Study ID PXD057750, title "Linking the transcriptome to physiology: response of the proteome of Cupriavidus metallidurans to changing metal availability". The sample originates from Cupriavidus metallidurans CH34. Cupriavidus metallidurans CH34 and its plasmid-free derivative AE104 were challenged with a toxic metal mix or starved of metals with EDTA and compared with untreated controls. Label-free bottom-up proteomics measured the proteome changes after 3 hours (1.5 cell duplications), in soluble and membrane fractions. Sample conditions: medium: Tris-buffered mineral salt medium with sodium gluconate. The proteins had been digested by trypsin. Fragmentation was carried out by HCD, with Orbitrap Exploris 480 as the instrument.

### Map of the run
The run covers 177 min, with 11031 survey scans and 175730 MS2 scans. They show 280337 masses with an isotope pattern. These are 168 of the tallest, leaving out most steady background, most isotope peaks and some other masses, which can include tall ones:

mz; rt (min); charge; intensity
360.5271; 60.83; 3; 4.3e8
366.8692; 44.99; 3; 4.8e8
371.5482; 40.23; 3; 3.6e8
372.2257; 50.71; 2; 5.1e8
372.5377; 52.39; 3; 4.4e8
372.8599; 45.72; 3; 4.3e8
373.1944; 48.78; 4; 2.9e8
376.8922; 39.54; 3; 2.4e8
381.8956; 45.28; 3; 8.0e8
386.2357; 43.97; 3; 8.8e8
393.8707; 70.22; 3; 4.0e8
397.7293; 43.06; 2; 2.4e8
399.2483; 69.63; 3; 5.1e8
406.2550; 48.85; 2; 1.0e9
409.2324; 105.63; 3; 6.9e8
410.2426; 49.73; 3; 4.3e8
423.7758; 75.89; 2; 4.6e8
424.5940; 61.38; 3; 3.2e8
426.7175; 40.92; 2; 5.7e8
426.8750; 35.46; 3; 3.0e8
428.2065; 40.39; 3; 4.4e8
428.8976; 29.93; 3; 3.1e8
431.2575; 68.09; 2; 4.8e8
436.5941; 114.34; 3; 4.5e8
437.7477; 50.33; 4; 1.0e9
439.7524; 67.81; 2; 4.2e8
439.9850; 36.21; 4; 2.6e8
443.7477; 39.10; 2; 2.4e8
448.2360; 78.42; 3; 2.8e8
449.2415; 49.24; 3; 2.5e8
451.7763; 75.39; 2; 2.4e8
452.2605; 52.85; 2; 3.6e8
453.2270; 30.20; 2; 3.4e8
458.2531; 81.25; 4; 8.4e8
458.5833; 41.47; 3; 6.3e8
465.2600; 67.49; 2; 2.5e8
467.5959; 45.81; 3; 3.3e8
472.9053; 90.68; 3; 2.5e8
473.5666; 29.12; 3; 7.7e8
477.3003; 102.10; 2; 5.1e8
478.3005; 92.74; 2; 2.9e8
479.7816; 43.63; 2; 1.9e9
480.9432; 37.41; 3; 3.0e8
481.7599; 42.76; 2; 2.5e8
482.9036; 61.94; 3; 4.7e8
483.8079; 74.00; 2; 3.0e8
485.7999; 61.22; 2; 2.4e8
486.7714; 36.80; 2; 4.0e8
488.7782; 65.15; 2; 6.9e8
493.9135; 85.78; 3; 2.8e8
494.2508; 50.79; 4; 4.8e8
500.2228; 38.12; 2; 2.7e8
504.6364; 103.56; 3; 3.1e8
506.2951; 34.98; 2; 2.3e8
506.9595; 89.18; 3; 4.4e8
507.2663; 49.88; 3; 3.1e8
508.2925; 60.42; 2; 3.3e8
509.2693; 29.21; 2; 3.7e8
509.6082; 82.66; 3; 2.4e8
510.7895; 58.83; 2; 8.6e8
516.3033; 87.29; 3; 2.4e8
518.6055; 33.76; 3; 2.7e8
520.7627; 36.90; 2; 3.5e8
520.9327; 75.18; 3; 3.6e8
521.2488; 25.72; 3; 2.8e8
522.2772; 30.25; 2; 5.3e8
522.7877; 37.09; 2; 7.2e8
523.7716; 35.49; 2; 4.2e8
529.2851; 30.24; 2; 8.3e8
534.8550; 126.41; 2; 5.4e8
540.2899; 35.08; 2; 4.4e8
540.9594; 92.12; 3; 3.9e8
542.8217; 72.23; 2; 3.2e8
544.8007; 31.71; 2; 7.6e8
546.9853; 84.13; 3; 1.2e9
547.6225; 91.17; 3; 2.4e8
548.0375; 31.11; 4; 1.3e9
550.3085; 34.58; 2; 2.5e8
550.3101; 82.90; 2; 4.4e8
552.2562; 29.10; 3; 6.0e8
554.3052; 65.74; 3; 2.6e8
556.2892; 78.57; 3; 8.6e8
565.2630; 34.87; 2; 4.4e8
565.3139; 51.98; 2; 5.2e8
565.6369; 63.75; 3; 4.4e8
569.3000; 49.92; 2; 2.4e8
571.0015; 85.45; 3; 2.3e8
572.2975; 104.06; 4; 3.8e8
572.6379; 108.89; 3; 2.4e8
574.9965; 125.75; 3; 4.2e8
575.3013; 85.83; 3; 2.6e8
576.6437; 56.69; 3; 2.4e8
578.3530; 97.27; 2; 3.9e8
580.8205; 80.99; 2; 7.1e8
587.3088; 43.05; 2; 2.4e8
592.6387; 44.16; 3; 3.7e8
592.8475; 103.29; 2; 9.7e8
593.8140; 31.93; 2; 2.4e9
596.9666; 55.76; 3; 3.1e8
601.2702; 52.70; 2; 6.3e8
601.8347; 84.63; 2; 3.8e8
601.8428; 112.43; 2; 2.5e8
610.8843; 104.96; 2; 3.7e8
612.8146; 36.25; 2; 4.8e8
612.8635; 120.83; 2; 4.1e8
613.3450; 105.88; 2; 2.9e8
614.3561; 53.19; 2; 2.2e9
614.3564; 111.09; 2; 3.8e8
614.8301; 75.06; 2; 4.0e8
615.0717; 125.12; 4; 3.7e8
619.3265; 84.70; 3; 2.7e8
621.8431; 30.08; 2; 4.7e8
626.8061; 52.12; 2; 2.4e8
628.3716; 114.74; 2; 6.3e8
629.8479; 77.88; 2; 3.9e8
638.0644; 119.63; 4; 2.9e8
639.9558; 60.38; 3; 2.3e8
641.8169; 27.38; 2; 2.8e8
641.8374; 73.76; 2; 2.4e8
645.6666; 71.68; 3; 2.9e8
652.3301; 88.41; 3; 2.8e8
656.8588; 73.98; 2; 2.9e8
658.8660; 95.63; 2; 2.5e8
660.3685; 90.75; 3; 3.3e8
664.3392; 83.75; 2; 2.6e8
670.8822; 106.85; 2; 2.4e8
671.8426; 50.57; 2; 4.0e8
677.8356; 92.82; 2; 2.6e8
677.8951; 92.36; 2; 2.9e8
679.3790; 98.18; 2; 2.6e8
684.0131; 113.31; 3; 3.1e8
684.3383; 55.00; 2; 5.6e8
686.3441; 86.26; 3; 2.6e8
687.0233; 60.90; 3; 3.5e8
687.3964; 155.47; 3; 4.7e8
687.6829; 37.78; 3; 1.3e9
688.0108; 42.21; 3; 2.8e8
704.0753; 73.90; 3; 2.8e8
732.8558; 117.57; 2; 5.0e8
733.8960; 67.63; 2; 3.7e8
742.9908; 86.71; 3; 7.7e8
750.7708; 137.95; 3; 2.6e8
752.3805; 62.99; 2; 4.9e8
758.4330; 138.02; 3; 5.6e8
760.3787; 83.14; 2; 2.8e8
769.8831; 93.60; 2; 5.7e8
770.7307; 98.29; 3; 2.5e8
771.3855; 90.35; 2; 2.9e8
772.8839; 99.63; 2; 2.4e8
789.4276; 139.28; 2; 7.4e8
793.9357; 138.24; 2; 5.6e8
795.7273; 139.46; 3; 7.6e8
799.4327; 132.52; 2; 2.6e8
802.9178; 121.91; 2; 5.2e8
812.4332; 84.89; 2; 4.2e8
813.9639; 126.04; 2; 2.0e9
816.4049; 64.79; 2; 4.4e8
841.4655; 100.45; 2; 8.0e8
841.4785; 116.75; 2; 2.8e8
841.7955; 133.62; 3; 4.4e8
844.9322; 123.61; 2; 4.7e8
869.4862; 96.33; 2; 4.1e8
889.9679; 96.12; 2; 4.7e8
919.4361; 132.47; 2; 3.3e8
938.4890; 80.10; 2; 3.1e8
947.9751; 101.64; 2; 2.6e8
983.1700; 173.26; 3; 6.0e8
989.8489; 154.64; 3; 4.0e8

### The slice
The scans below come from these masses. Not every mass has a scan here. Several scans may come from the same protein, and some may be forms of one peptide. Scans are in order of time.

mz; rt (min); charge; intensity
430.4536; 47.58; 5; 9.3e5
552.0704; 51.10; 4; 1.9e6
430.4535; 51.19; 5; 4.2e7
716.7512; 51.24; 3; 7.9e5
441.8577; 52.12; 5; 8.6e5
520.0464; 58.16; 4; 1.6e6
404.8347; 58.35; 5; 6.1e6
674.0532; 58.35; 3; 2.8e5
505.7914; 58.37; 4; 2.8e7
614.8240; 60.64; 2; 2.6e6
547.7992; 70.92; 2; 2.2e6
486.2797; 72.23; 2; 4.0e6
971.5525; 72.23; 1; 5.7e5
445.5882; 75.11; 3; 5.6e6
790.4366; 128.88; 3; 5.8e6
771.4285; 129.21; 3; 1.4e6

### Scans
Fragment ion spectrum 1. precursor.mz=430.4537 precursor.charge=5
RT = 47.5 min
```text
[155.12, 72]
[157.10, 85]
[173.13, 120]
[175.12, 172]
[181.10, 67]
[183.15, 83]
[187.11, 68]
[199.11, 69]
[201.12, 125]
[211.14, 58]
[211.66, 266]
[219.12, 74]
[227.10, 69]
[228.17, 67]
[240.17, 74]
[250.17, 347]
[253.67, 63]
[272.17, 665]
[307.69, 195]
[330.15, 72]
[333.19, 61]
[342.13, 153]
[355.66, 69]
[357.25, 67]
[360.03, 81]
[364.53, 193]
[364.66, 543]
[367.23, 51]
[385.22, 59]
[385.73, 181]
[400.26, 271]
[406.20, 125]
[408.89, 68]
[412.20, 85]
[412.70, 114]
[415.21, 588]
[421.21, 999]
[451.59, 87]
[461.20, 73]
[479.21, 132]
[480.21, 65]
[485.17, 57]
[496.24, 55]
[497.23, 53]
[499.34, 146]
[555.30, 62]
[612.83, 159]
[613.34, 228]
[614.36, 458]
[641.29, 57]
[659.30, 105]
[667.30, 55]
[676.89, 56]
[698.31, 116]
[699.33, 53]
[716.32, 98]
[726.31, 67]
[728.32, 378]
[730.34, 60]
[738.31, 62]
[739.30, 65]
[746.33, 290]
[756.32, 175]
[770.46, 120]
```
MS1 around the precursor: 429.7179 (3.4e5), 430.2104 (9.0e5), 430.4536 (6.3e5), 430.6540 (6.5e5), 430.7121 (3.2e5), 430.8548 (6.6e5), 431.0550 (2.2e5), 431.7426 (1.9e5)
Best candidate: KKPLETVKPEDLGVDVKPR
Probability correct: 90%
Protein: Electron transfer flavoprotein subunit beta (etfB, Q1LQF3)
Annotation:
mz,ion
175.12,y1
240.17,b2-NH3
250.17,y4++
272.17,y2
307.69,y5++
342.13,internal PED
385.73,y7++
400.26,y3
408.89,y11+++
451.59,y12+++
499.34,y4
555.30,y10-H2O++
612.83,y11++
613.34,y11++ isotope
614.36,y5
676.89,y12++
770.46,y7

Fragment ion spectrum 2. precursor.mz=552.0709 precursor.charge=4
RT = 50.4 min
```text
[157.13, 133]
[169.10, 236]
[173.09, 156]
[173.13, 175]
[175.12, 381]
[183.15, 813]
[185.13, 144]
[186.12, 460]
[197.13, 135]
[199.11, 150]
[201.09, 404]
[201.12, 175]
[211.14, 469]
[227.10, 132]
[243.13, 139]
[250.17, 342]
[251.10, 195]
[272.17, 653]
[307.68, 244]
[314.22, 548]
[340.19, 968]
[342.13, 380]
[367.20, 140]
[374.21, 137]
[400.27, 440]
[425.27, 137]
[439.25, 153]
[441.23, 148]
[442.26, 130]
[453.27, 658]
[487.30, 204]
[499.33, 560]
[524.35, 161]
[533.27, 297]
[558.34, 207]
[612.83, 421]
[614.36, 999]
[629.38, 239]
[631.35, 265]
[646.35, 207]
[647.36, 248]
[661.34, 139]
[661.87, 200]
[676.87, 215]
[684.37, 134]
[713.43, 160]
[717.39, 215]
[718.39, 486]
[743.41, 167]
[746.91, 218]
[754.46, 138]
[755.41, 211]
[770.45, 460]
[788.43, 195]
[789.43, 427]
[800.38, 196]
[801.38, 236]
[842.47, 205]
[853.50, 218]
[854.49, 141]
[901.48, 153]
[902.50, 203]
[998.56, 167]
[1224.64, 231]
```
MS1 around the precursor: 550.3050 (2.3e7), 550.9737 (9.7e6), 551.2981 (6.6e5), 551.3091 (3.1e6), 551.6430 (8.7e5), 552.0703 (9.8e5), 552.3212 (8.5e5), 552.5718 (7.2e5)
Compared with scan 1, this peptide measures about 57.02 Da heavier. The peaks in common include that scan's y2, y3, y4, y4++, y5, y5++, y7 and y11++.
Best candidate: K(+57.02)KPLETVKPEDLGVDVKPR
Probability correct: 65%
Runners-up: (+57.02)-KKPLETVKPEDLGVDVKPR [20%]
Protein: Electron transfer flavoprotein subunit beta (etfB, Q1LQF3)
Annotation (best match):
mz,ion
175.12,y1
250.17,y4++
272.17,y2
307.68,y5++
314.22,b2
340.19,internal PLE
342.13,internal PED
400.27,y3
441.23,internal PLET
442.26,y8++
499.33,y4
524.35,b4
612.83,y11++
614.36,y5
631.35,y17+++
661.87,b11++
676.87,y12++
713.43,y6
746.91,b13++
754.46,b6
770.45,y7
853.50,b7
998.56,y9
1224.64,y11

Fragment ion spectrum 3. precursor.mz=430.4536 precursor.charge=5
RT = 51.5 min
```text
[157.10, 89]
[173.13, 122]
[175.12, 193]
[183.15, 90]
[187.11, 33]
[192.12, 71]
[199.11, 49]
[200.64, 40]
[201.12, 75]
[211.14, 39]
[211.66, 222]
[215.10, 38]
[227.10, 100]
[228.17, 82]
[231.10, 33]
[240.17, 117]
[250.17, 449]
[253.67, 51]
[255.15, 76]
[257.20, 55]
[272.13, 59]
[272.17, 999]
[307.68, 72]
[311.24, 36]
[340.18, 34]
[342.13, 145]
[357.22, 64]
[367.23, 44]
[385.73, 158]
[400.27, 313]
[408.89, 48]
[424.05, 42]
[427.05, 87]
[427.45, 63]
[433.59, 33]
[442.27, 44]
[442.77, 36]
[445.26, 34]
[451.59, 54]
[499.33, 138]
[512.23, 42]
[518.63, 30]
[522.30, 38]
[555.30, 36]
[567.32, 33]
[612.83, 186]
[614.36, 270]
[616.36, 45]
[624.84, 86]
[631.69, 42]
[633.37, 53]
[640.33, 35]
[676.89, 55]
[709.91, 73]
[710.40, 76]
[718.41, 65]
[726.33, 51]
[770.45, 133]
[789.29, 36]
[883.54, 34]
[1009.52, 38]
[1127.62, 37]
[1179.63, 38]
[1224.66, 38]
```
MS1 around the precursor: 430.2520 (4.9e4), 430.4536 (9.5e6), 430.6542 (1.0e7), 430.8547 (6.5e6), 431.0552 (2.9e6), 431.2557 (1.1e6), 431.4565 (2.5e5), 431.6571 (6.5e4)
The same precursor as scan 1, but 4 min later. Shared peaks include that scan's y5, y5++, y7, y7++, y11++, y11+++, y12++ and y12+++.
Best candidate: KKPLETVKPEDLGVDVKPR
Probability correct: 99%
Protein: Electron transfer flavoprotein subunit beta (etfB, Q1LQF3)
Annotation:
mz,ion
157.10,internal GV
173.13,internal TV-CO
175.12,y1
183.15,internal PL-CO
187.11,internal VD-CO
192.12,y3-NH3++
199.11,internal PE-CO
200.64,y3++
201.12,internal TV
211.14,internal PL
215.10,internal VD
227.10,internal PE
228.17,internal VK
231.10,internal ET
240.17,b2-NH3
250.17,y4++
255.15,y2-NH3
257.20,b2
272.17,y2
307.68,y5++
342.13,internal PED
357.22,y6++
385.73,y7++
400.27,y3
408.89,y11+++
427.05,p-NH3^5
442.27,y8++
451.59,y12+++
499.33,y4
512.23,internal PEDLG
555.30,y10-H2O++
567.32,b10-NH3++
612.83,y11++
614.36,y5
624.84,b11-NH3++
633.37,b11++
676.89,y12++
709.91,b13-NH3++
718.41,b13++
770.45,y7
883.54,y8
1127.62,y10
1224.66,y11

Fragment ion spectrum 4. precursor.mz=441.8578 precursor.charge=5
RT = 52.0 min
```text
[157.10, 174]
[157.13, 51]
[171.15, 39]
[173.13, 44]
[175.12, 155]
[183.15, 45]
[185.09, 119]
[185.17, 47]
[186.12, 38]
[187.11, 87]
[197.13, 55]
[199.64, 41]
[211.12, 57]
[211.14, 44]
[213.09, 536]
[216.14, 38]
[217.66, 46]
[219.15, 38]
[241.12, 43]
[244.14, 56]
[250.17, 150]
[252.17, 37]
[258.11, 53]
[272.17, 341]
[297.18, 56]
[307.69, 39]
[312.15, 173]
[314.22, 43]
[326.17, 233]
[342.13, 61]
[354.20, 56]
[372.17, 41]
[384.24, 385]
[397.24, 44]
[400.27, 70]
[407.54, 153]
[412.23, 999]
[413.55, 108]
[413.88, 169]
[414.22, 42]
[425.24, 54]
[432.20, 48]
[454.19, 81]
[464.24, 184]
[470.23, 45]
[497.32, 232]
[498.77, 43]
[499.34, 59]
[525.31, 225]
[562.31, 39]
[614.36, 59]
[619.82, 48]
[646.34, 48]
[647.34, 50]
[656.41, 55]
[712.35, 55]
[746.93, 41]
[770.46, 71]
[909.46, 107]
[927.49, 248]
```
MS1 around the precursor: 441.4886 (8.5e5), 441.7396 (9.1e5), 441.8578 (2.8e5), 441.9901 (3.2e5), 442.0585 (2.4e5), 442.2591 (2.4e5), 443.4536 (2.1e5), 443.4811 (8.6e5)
Relative to scan 1, the neutral mass is about 57.02 Da heavier. Shared peaks include that scan's y1, y2, y3, y4, y4++, y5, y5++ and y7.
Best candidate: K(+57.02)KPLETVKPEDLGVDVKPR
Probability correct: 65%
Runners-up: KK(+57.02)PLETVKPEDLGVDVKPR [15%]
Protein: Electron transfer flavoprotein subunit beta (etfB, Q1LQF3), if the peptide is right
Annotation (best match):
mz,ion
175.12,y1
250.17,y4++
272.17,y2
307.69,y5++
314.22,b2
400.27,y3
499.34,y4
614.36,y5
746.93,b13++
770.46,y7

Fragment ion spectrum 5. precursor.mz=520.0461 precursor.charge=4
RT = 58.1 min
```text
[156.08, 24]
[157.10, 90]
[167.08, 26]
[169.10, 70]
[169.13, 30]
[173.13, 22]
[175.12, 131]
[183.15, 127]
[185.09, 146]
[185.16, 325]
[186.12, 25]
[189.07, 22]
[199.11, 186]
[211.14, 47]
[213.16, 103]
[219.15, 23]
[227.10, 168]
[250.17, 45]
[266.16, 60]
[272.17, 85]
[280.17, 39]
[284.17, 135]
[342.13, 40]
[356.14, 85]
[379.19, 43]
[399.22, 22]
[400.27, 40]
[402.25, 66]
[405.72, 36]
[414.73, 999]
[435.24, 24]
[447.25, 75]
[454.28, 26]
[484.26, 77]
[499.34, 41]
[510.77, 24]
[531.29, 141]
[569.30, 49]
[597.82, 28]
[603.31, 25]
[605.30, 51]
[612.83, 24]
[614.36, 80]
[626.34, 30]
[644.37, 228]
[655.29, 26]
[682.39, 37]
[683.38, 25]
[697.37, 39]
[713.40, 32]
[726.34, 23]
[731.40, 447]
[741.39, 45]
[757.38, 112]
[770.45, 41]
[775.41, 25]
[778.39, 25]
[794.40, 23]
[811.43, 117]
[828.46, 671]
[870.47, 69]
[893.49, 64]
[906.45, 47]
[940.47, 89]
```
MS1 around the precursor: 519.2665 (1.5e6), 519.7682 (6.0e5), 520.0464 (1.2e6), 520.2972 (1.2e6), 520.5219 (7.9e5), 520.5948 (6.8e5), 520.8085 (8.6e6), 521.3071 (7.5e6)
Best candidate: K(+57.02)PLETVKPEDLGVDVKPR
Probability correct: 35%
Protein: Electron transfer flavoprotein subunit beta (etfB, Q1LQF3), if the peptide is right
Annotation:
mz,ion
175.12,y1
250.17,y4++
272.17,y2
400.27,y3
499.34,y4
597.82,b10++
612.83,y11++
614.36,y5
626.34,b5
770.45,y7

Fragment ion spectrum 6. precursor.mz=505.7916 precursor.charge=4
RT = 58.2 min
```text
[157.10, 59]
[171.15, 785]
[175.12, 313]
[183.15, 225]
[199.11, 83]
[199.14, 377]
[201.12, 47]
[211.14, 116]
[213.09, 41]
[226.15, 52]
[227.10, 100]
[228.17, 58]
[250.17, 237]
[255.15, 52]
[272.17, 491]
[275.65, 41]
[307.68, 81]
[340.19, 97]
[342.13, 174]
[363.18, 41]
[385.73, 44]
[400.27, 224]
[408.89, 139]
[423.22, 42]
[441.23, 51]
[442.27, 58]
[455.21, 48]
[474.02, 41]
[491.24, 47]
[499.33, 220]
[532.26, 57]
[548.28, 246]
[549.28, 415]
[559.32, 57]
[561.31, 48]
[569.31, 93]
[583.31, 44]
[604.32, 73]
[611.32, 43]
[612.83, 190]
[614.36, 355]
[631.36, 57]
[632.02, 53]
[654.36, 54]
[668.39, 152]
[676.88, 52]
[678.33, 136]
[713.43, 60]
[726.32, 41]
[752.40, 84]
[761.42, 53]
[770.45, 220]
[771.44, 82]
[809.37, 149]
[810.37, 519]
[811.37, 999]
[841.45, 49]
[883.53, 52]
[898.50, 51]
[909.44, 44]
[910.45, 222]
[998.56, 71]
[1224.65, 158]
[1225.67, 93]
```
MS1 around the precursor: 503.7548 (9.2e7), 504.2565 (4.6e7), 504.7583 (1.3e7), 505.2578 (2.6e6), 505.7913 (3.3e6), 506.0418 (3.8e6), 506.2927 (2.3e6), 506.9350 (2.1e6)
Compared with scan 3, this peptide measures about 128.09 Da lighter. Recurring here: that scan's y7, y7++, y8, y8++, y11, y11++, y11+++ and y12++. Moved by the same mass, divided by the ion's charge: that scan's b11++ to 569.31 (b10++ here), b13++ to 654.36 (b12++ here).
Best candidate: KPLETVKPEDLGVDVKPR
Probability correct: 99%
Protein: Electron transfer flavoprotein subunit beta (etfB, Q1LQF3)
Annotation:
mz,ion
175.12,y1
226.15,b2
250.17,y4++
255.15,y2-NH3
272.17,y2
307.68,y5++
340.19,internal PLE
342.13,internal PED
385.73,y7++
400.27,y3
408.89,y11+++
441.23,internal PLET
442.27,y8++
455.21,internal PEDL
499.33,y4
561.31,y15+++
569.31,b10++
604.32,y11-NH3++
612.83,y11++
614.36,y5
631.36,y17+++
654.36,b12++
668.39,b6
676.88,y12++
713.43,y6
752.40,b14-H2O++
761.42,b14++
770.45,y7
841.45,y15++
883.53,y8
998.56,y9
1224.65,y11

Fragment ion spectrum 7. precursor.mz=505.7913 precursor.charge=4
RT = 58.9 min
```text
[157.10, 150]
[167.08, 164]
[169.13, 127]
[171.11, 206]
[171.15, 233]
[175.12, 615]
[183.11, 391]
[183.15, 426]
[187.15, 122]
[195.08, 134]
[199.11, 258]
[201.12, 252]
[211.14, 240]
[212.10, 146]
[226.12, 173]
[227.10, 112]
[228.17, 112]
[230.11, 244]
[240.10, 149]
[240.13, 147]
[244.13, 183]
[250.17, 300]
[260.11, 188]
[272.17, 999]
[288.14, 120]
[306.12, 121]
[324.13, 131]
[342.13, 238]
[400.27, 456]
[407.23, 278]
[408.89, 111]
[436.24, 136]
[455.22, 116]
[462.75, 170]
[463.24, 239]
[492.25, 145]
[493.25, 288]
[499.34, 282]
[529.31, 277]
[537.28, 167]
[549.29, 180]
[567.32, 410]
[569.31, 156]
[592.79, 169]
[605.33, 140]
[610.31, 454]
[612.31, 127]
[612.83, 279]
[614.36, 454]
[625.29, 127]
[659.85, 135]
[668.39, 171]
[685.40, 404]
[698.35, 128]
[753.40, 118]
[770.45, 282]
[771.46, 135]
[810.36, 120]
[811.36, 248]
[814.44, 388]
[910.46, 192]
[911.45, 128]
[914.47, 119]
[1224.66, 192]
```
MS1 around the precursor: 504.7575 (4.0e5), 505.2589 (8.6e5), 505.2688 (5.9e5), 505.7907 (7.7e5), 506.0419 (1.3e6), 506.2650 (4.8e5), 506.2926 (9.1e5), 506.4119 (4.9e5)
Same precursor as scan 6. Shared peaks include scan 6's y2, y4, y4++, y5, y7, y11, y11++ and y11+++.
Best candidate: KPLETVKPEDLGVDVKPR
Probability correct: 99%
Protein: Electron transfer flavoprotein subunit beta (etfB, Q1LQF3)
Annotation:
mz,ion
175.12,y1
250.17,y4++
272.17,y2
342.13,internal PED
408.89,y11+++
499.34,y4
569.31,b10++
612.83,y11++
614.36,y5
668.39,b6
770.45,y7
1224.66,y11

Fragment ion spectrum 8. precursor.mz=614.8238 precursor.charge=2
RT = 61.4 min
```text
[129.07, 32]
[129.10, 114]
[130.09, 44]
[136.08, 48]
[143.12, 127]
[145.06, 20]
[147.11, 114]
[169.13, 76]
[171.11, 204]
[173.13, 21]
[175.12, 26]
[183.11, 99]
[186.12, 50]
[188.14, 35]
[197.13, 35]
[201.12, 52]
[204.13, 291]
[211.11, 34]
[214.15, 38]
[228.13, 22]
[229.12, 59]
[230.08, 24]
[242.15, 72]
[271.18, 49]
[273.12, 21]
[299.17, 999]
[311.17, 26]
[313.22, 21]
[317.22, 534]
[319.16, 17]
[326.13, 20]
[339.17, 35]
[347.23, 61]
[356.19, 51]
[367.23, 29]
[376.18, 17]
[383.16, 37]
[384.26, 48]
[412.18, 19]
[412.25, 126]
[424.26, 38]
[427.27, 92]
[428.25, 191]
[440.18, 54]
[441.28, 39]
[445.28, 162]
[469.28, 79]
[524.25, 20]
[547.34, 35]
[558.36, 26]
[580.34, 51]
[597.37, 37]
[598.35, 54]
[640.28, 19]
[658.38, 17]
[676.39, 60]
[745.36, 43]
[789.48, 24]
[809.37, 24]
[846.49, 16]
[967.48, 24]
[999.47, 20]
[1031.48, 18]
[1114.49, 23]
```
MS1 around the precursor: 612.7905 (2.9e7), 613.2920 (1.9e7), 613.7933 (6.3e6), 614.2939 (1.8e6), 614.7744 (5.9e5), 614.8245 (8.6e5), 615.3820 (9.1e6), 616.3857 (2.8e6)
Best candidate: (-18.01)-EVDGGLETVSIK
Probability correct: 35%
Protein: Electron transfer flavoprotein subunit beta (etfB, Q1LQF3), if the peptide is right
Annotation:
mz,ion
129.10,y1-H2O
130.09,y1-NH3
147.11,y1
183.11,a2
211.11,b2
326.13,b3
347.23,y3
383.16,b4
412.18,a5
440.18,b5
547.34,y5
658.38,y6-H2O
676.39,y6
789.48,y7
846.49,y8

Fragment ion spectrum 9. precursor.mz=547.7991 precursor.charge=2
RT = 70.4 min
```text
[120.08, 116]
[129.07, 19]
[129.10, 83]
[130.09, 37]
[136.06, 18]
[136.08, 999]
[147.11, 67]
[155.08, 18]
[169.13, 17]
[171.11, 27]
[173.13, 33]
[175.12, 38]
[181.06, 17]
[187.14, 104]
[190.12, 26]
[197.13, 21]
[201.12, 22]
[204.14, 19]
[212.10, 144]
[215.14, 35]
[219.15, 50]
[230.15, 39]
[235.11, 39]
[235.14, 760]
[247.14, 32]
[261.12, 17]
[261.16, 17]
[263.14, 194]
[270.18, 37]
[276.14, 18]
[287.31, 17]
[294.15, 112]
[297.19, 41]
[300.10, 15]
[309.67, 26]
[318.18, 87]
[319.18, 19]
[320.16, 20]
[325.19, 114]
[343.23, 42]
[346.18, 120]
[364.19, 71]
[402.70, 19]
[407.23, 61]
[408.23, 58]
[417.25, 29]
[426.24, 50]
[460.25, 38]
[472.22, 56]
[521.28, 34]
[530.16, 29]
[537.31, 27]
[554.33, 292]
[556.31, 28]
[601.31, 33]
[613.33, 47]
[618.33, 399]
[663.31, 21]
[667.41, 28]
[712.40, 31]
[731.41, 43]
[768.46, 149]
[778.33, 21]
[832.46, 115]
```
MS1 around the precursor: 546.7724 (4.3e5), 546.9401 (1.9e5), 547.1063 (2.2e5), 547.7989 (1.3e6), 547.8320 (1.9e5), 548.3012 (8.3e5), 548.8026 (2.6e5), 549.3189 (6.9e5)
Best candidate: YVTLPNIM(+15.99)K
Probability correct: 99%
Protein: Electron transfer flavoprotein subunit beta (etfB, Q1LQF3)
Annotation:
mz,ion
129.10,y1-H2O
130.09,y1-NH3
136.08,immonium Y
147.11,y1
173.13,internal VT-CO
187.14,internal TL-CO
197.13,internal TL-H2O
201.12,internal VT
212.10,internal PN
215.14,internal TL
230.15,y2-CH4SO
235.14,a2
263.14,b2
276.14,y2-H2O
294.15,y2
309.67,y5++
325.19,internal LPN
343.23,y3-CH4SO
346.18,b3-H2O
364.19,b3
407.23,y3
408.23,y7-NH3++
426.24,internal TLPN
472.22,internal PNIM(+15.99)
521.28,y4
554.33,y5-CH4SO
556.31,b5-H2O
601.31,y5-NH3
618.33,y5
731.41,y6
768.46,y7-CH4SO
832.46,y7

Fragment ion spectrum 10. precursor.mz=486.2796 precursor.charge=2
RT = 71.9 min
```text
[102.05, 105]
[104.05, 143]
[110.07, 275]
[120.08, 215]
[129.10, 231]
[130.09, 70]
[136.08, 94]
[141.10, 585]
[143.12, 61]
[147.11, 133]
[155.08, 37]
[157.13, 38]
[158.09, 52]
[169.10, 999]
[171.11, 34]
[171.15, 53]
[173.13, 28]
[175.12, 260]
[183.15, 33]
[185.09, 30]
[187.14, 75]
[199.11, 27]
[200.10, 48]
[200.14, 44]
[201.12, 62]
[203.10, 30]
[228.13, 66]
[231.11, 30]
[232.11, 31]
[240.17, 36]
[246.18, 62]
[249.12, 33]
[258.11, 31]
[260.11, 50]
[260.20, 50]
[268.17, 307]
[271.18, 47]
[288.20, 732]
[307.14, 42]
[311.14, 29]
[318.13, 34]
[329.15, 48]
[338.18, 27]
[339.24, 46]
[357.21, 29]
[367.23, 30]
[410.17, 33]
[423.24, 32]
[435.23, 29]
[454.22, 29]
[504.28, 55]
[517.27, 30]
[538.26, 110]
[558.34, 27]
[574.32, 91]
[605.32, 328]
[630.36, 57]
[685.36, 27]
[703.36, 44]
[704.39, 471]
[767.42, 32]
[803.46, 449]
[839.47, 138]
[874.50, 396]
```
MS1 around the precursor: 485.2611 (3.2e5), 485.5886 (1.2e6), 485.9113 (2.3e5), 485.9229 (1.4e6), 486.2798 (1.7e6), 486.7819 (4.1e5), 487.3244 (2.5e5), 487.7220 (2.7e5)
Best candidate: PAVVTTDLR
Probability correct: 99%
Protein: Electron transfer flavoprotein subunit beta (etfB, Q1LQF3)
Annotation:
mz,ion
141.10,a2
143.12,internal AV-CO
158.09,y1-NH3
169.10,b2
171.11,internal AV
173.13,internal VT-CO
175.12,y1
185.09,internal TT-H2O
201.12,internal VT
203.10,internal TT
240.17,a3
268.17,b3
271.18,y2-NH3
288.20,y2
318.13,internal TTD
339.24,a4
367.23,b4
504.28,y4
605.32,y5
704.39,y6
803.46,y7
874.50,y8

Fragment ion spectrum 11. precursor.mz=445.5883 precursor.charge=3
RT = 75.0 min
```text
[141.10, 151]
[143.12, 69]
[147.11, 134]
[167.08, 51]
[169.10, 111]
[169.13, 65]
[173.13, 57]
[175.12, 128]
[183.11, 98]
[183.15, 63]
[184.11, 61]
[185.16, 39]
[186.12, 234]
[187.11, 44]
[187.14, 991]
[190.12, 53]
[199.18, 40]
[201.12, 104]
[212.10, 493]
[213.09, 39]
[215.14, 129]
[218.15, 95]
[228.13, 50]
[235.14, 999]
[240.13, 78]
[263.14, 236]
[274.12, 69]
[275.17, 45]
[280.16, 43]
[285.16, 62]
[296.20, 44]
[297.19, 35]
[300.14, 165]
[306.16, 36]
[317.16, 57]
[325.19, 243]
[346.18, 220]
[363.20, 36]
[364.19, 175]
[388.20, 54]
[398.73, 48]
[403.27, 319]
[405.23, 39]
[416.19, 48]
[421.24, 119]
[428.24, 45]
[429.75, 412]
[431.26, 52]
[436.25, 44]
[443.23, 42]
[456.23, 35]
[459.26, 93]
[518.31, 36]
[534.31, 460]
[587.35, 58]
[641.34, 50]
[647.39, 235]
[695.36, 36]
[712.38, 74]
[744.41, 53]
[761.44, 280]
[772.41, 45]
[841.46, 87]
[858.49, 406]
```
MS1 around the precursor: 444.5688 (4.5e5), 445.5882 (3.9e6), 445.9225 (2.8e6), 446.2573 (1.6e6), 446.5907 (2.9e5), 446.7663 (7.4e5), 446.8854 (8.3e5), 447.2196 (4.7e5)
Relative to scan 9, this peptide measures about 240.16 Da heavier. Recurring here: that scan's b2, b3 and y1. Moved by the same mass, divided by the ion's charge: that scan's y2 to 534.31 (y4 here), y3 to 647.39 (y5 here), y4 to 761.44 (y6 here), y5 to 858.49 (y7 here), y5++ to 429.75 (y7++ here).
Best candidate: YVTLPNIMK(+57.02)AK
Probability correct: 70%
Protein: Electron transfer flavoprotein subunit beta (etfB, Q1LQF3), if the peptide is right
Annotation:
mz,ion
147.11,y1
184.11,internal PN-CO
187.14,internal TL-CO
201.12,y2-NH3
212.10,internal PN
215.14,internal TL
218.15,y2
228.13,internal NI
235.14,a2
263.14,b2
317.16,internal MK(+57.02)
325.19,internal LPN
346.18,b3-H2O
364.19,b3
388.20,internal MK(+57.02)A
403.27,y3
421.24,y7-NH3++
429.75,y7++
456.23,internal PNIM
459.26,b4-H2O
534.31,y4
641.34,internal PNIMK(+57.02)
647.39,y5
712.38,internal PNIMK(+57.02)A
744.41,y6-NH3
761.44,y6
841.46,y7-NH3
858.49,y7

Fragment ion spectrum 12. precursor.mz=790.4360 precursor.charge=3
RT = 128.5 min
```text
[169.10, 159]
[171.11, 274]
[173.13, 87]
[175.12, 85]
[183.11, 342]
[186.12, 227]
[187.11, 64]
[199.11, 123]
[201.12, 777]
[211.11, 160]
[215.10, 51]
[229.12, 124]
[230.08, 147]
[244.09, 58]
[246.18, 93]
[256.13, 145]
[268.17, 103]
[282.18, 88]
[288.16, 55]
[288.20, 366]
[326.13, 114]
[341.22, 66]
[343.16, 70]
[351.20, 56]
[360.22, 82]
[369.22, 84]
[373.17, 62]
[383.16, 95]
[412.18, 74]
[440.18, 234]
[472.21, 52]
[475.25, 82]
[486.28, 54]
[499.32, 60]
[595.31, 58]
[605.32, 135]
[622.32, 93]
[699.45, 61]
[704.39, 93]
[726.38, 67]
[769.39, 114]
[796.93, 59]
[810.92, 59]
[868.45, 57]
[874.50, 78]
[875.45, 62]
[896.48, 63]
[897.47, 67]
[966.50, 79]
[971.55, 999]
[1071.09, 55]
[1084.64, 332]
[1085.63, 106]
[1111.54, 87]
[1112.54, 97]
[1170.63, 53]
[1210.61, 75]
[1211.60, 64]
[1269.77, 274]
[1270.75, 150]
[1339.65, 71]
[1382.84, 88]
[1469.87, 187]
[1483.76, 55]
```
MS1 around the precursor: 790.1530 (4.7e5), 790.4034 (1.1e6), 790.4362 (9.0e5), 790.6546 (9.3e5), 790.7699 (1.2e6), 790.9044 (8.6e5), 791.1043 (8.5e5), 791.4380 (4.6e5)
Against scan 10, the neutral mass is about 1397.74 Da heavier. Recurring here: scan 10's y1, y2, y5, y6 and y8.
Best candidate: EVDGGLETVSIK(+57.02)LPAVVTTDLR
Probability correct: 75%
Protein: Electron transfer flavoprotein subunit beta (etfB, Q1LQF3), if the peptide is right
Annotation:
mz,ion
169.10,internal PA
171.11,internal GL
175.12,y1
187.11,internal VS
201.12,a2
211.11,b2-H2O
215.10,internal VD
229.12,b2
230.08,internal DGG
268.17,internal PAV
282.18,internal LPA
288.20,y2
326.13,b3-H2O
383.16,b4-H2O
440.18,b5-H2O
486.28,y9++
605.32,y5
704.39,y6
874.50,y8
971.55,y9
1071.09,y20++
1084.64,y10
1382.84,y12
1469.87,y13

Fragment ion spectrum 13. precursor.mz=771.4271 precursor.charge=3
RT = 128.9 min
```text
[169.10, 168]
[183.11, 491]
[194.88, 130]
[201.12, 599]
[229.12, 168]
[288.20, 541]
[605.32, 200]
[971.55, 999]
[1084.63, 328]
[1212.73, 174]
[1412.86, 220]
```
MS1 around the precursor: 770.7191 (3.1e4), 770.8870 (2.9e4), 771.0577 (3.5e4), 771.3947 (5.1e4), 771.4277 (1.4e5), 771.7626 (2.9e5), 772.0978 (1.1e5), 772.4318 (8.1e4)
Best candidate: EVDGGLETVSIKLPAVVTTDLR
Probability correct: 90%
Protein: Electron transfer flavoprotein subunit beta (etfB, Q1LQF3)
Annotation:
mz,ion
201.12,a2
229.12,b2
288.20,y2
605.32,y5
971.55,y9
1084.63,y10
1212.73,y11

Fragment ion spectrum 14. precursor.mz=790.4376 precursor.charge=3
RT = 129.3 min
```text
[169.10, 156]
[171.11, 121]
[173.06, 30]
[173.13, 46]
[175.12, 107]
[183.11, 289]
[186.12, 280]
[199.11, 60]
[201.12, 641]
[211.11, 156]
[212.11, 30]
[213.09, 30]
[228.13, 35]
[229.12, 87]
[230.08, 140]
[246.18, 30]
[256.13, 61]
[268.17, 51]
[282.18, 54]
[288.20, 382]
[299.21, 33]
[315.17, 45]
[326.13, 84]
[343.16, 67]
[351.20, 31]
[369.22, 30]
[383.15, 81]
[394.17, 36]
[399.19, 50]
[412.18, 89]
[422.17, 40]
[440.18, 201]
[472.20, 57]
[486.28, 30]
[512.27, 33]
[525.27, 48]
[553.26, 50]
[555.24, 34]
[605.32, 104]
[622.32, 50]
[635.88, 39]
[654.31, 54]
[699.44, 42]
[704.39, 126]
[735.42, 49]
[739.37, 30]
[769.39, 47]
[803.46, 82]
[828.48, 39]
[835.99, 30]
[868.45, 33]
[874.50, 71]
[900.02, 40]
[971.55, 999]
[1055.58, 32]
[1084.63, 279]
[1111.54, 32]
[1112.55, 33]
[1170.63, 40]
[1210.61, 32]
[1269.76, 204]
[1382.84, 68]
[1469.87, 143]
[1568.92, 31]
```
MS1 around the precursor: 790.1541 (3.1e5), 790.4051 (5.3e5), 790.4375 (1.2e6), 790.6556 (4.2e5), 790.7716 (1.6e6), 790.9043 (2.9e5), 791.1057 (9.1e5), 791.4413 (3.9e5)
Relative to scan 13, this peptide measures about 57.03 Da heavier. The peaks in common include that scan's b2, y2, y5, y9 and y10. Moved by the same mass: scan 13's y11 to 1269.76.
Best candidate: EVDGGLETVSIK(+57.02)LPAVVTTDLR
Probability correct: 90%
Protein: Electron transfer flavoprotein subunit beta (etfB, Q1LQF3)
Annotation:
mz,ion
169.10,internal PA
171.11,internal GL
173.06,internal DG
175.12,y1
201.12,a2
211.11,b2-H2O
228.13,internal GGL
229.12,b2
230.08,internal DGG
268.17,internal PAV
282.18,internal LPA
288.20,y2
299.21,internal IK(+57.02)
326.13,b3-H2O
343.16,internal DGGL
383.15,b4-H2O
440.18,b5-H2O
486.28,y9++
553.26,b6-H2O
605.32,y5
704.39,y6
803.46,y7
874.50,y8
900.02,y16++
971.55,y9
1084.63,y10
1269.76,y11
1382.84,y12
1469.87,y13
1568.92,y14

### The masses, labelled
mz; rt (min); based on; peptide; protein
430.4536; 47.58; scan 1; KKPLETVKPEDLGVDVKPR; etfB
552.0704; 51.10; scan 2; K(+57.02)KPLETVKPEDLGVDVKPR (site uncertain); etfB
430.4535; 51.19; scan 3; KKPLETVKPEDLGVDVKPR; etfB
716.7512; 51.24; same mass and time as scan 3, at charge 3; KKPLETVKPEDLGVDVKPR; etfB
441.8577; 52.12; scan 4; K(+57.02)KPLETVKPEDLGVDVKPR (uncertain); etfB, if the peptide is right
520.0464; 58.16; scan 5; K(+57.02)PLETVKPEDLGVDVKPR (only a guess); etfB, if the peptide is right
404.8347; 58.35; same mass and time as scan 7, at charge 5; KPLETVKPEDLGVDVKPR; etfB
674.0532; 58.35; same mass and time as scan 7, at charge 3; KPLETVKPEDLGVDVKPR; etfB
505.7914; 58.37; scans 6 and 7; KPLETVKPEDLGVDVKPR; etfB
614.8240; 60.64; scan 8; (-18.01)-EVDGGLETVSIK (only a guess); etfB, if the peptide is right
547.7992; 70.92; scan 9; YVTLPNIM(+15.99)K; etfB
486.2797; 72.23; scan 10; PAVVTTDLR; etfB
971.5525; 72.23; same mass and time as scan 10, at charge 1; PAVVTTDLR; etfB
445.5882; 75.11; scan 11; YVTLPNIMK(+57.02)AK (uncertain); etfB, if the peptide is right
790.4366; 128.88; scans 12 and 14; EVDGGLETVSIK(+57.02)LPAVVTTDLR; etfB
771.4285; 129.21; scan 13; EVDGGLETVSIKLPAVVTTDLR; etfB

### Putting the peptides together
- Scans 1, 2, 3, 6, 7, 9, 10, 13 and 14: 5 peptides of Electron transfer flavoprotein subunit beta (etfB, Q1LQF3). These scans cover residues 176-197, 203-211 and 214-232 of its 267 residues. Scans 4, 5, 8, 11 and 12 may belong here too.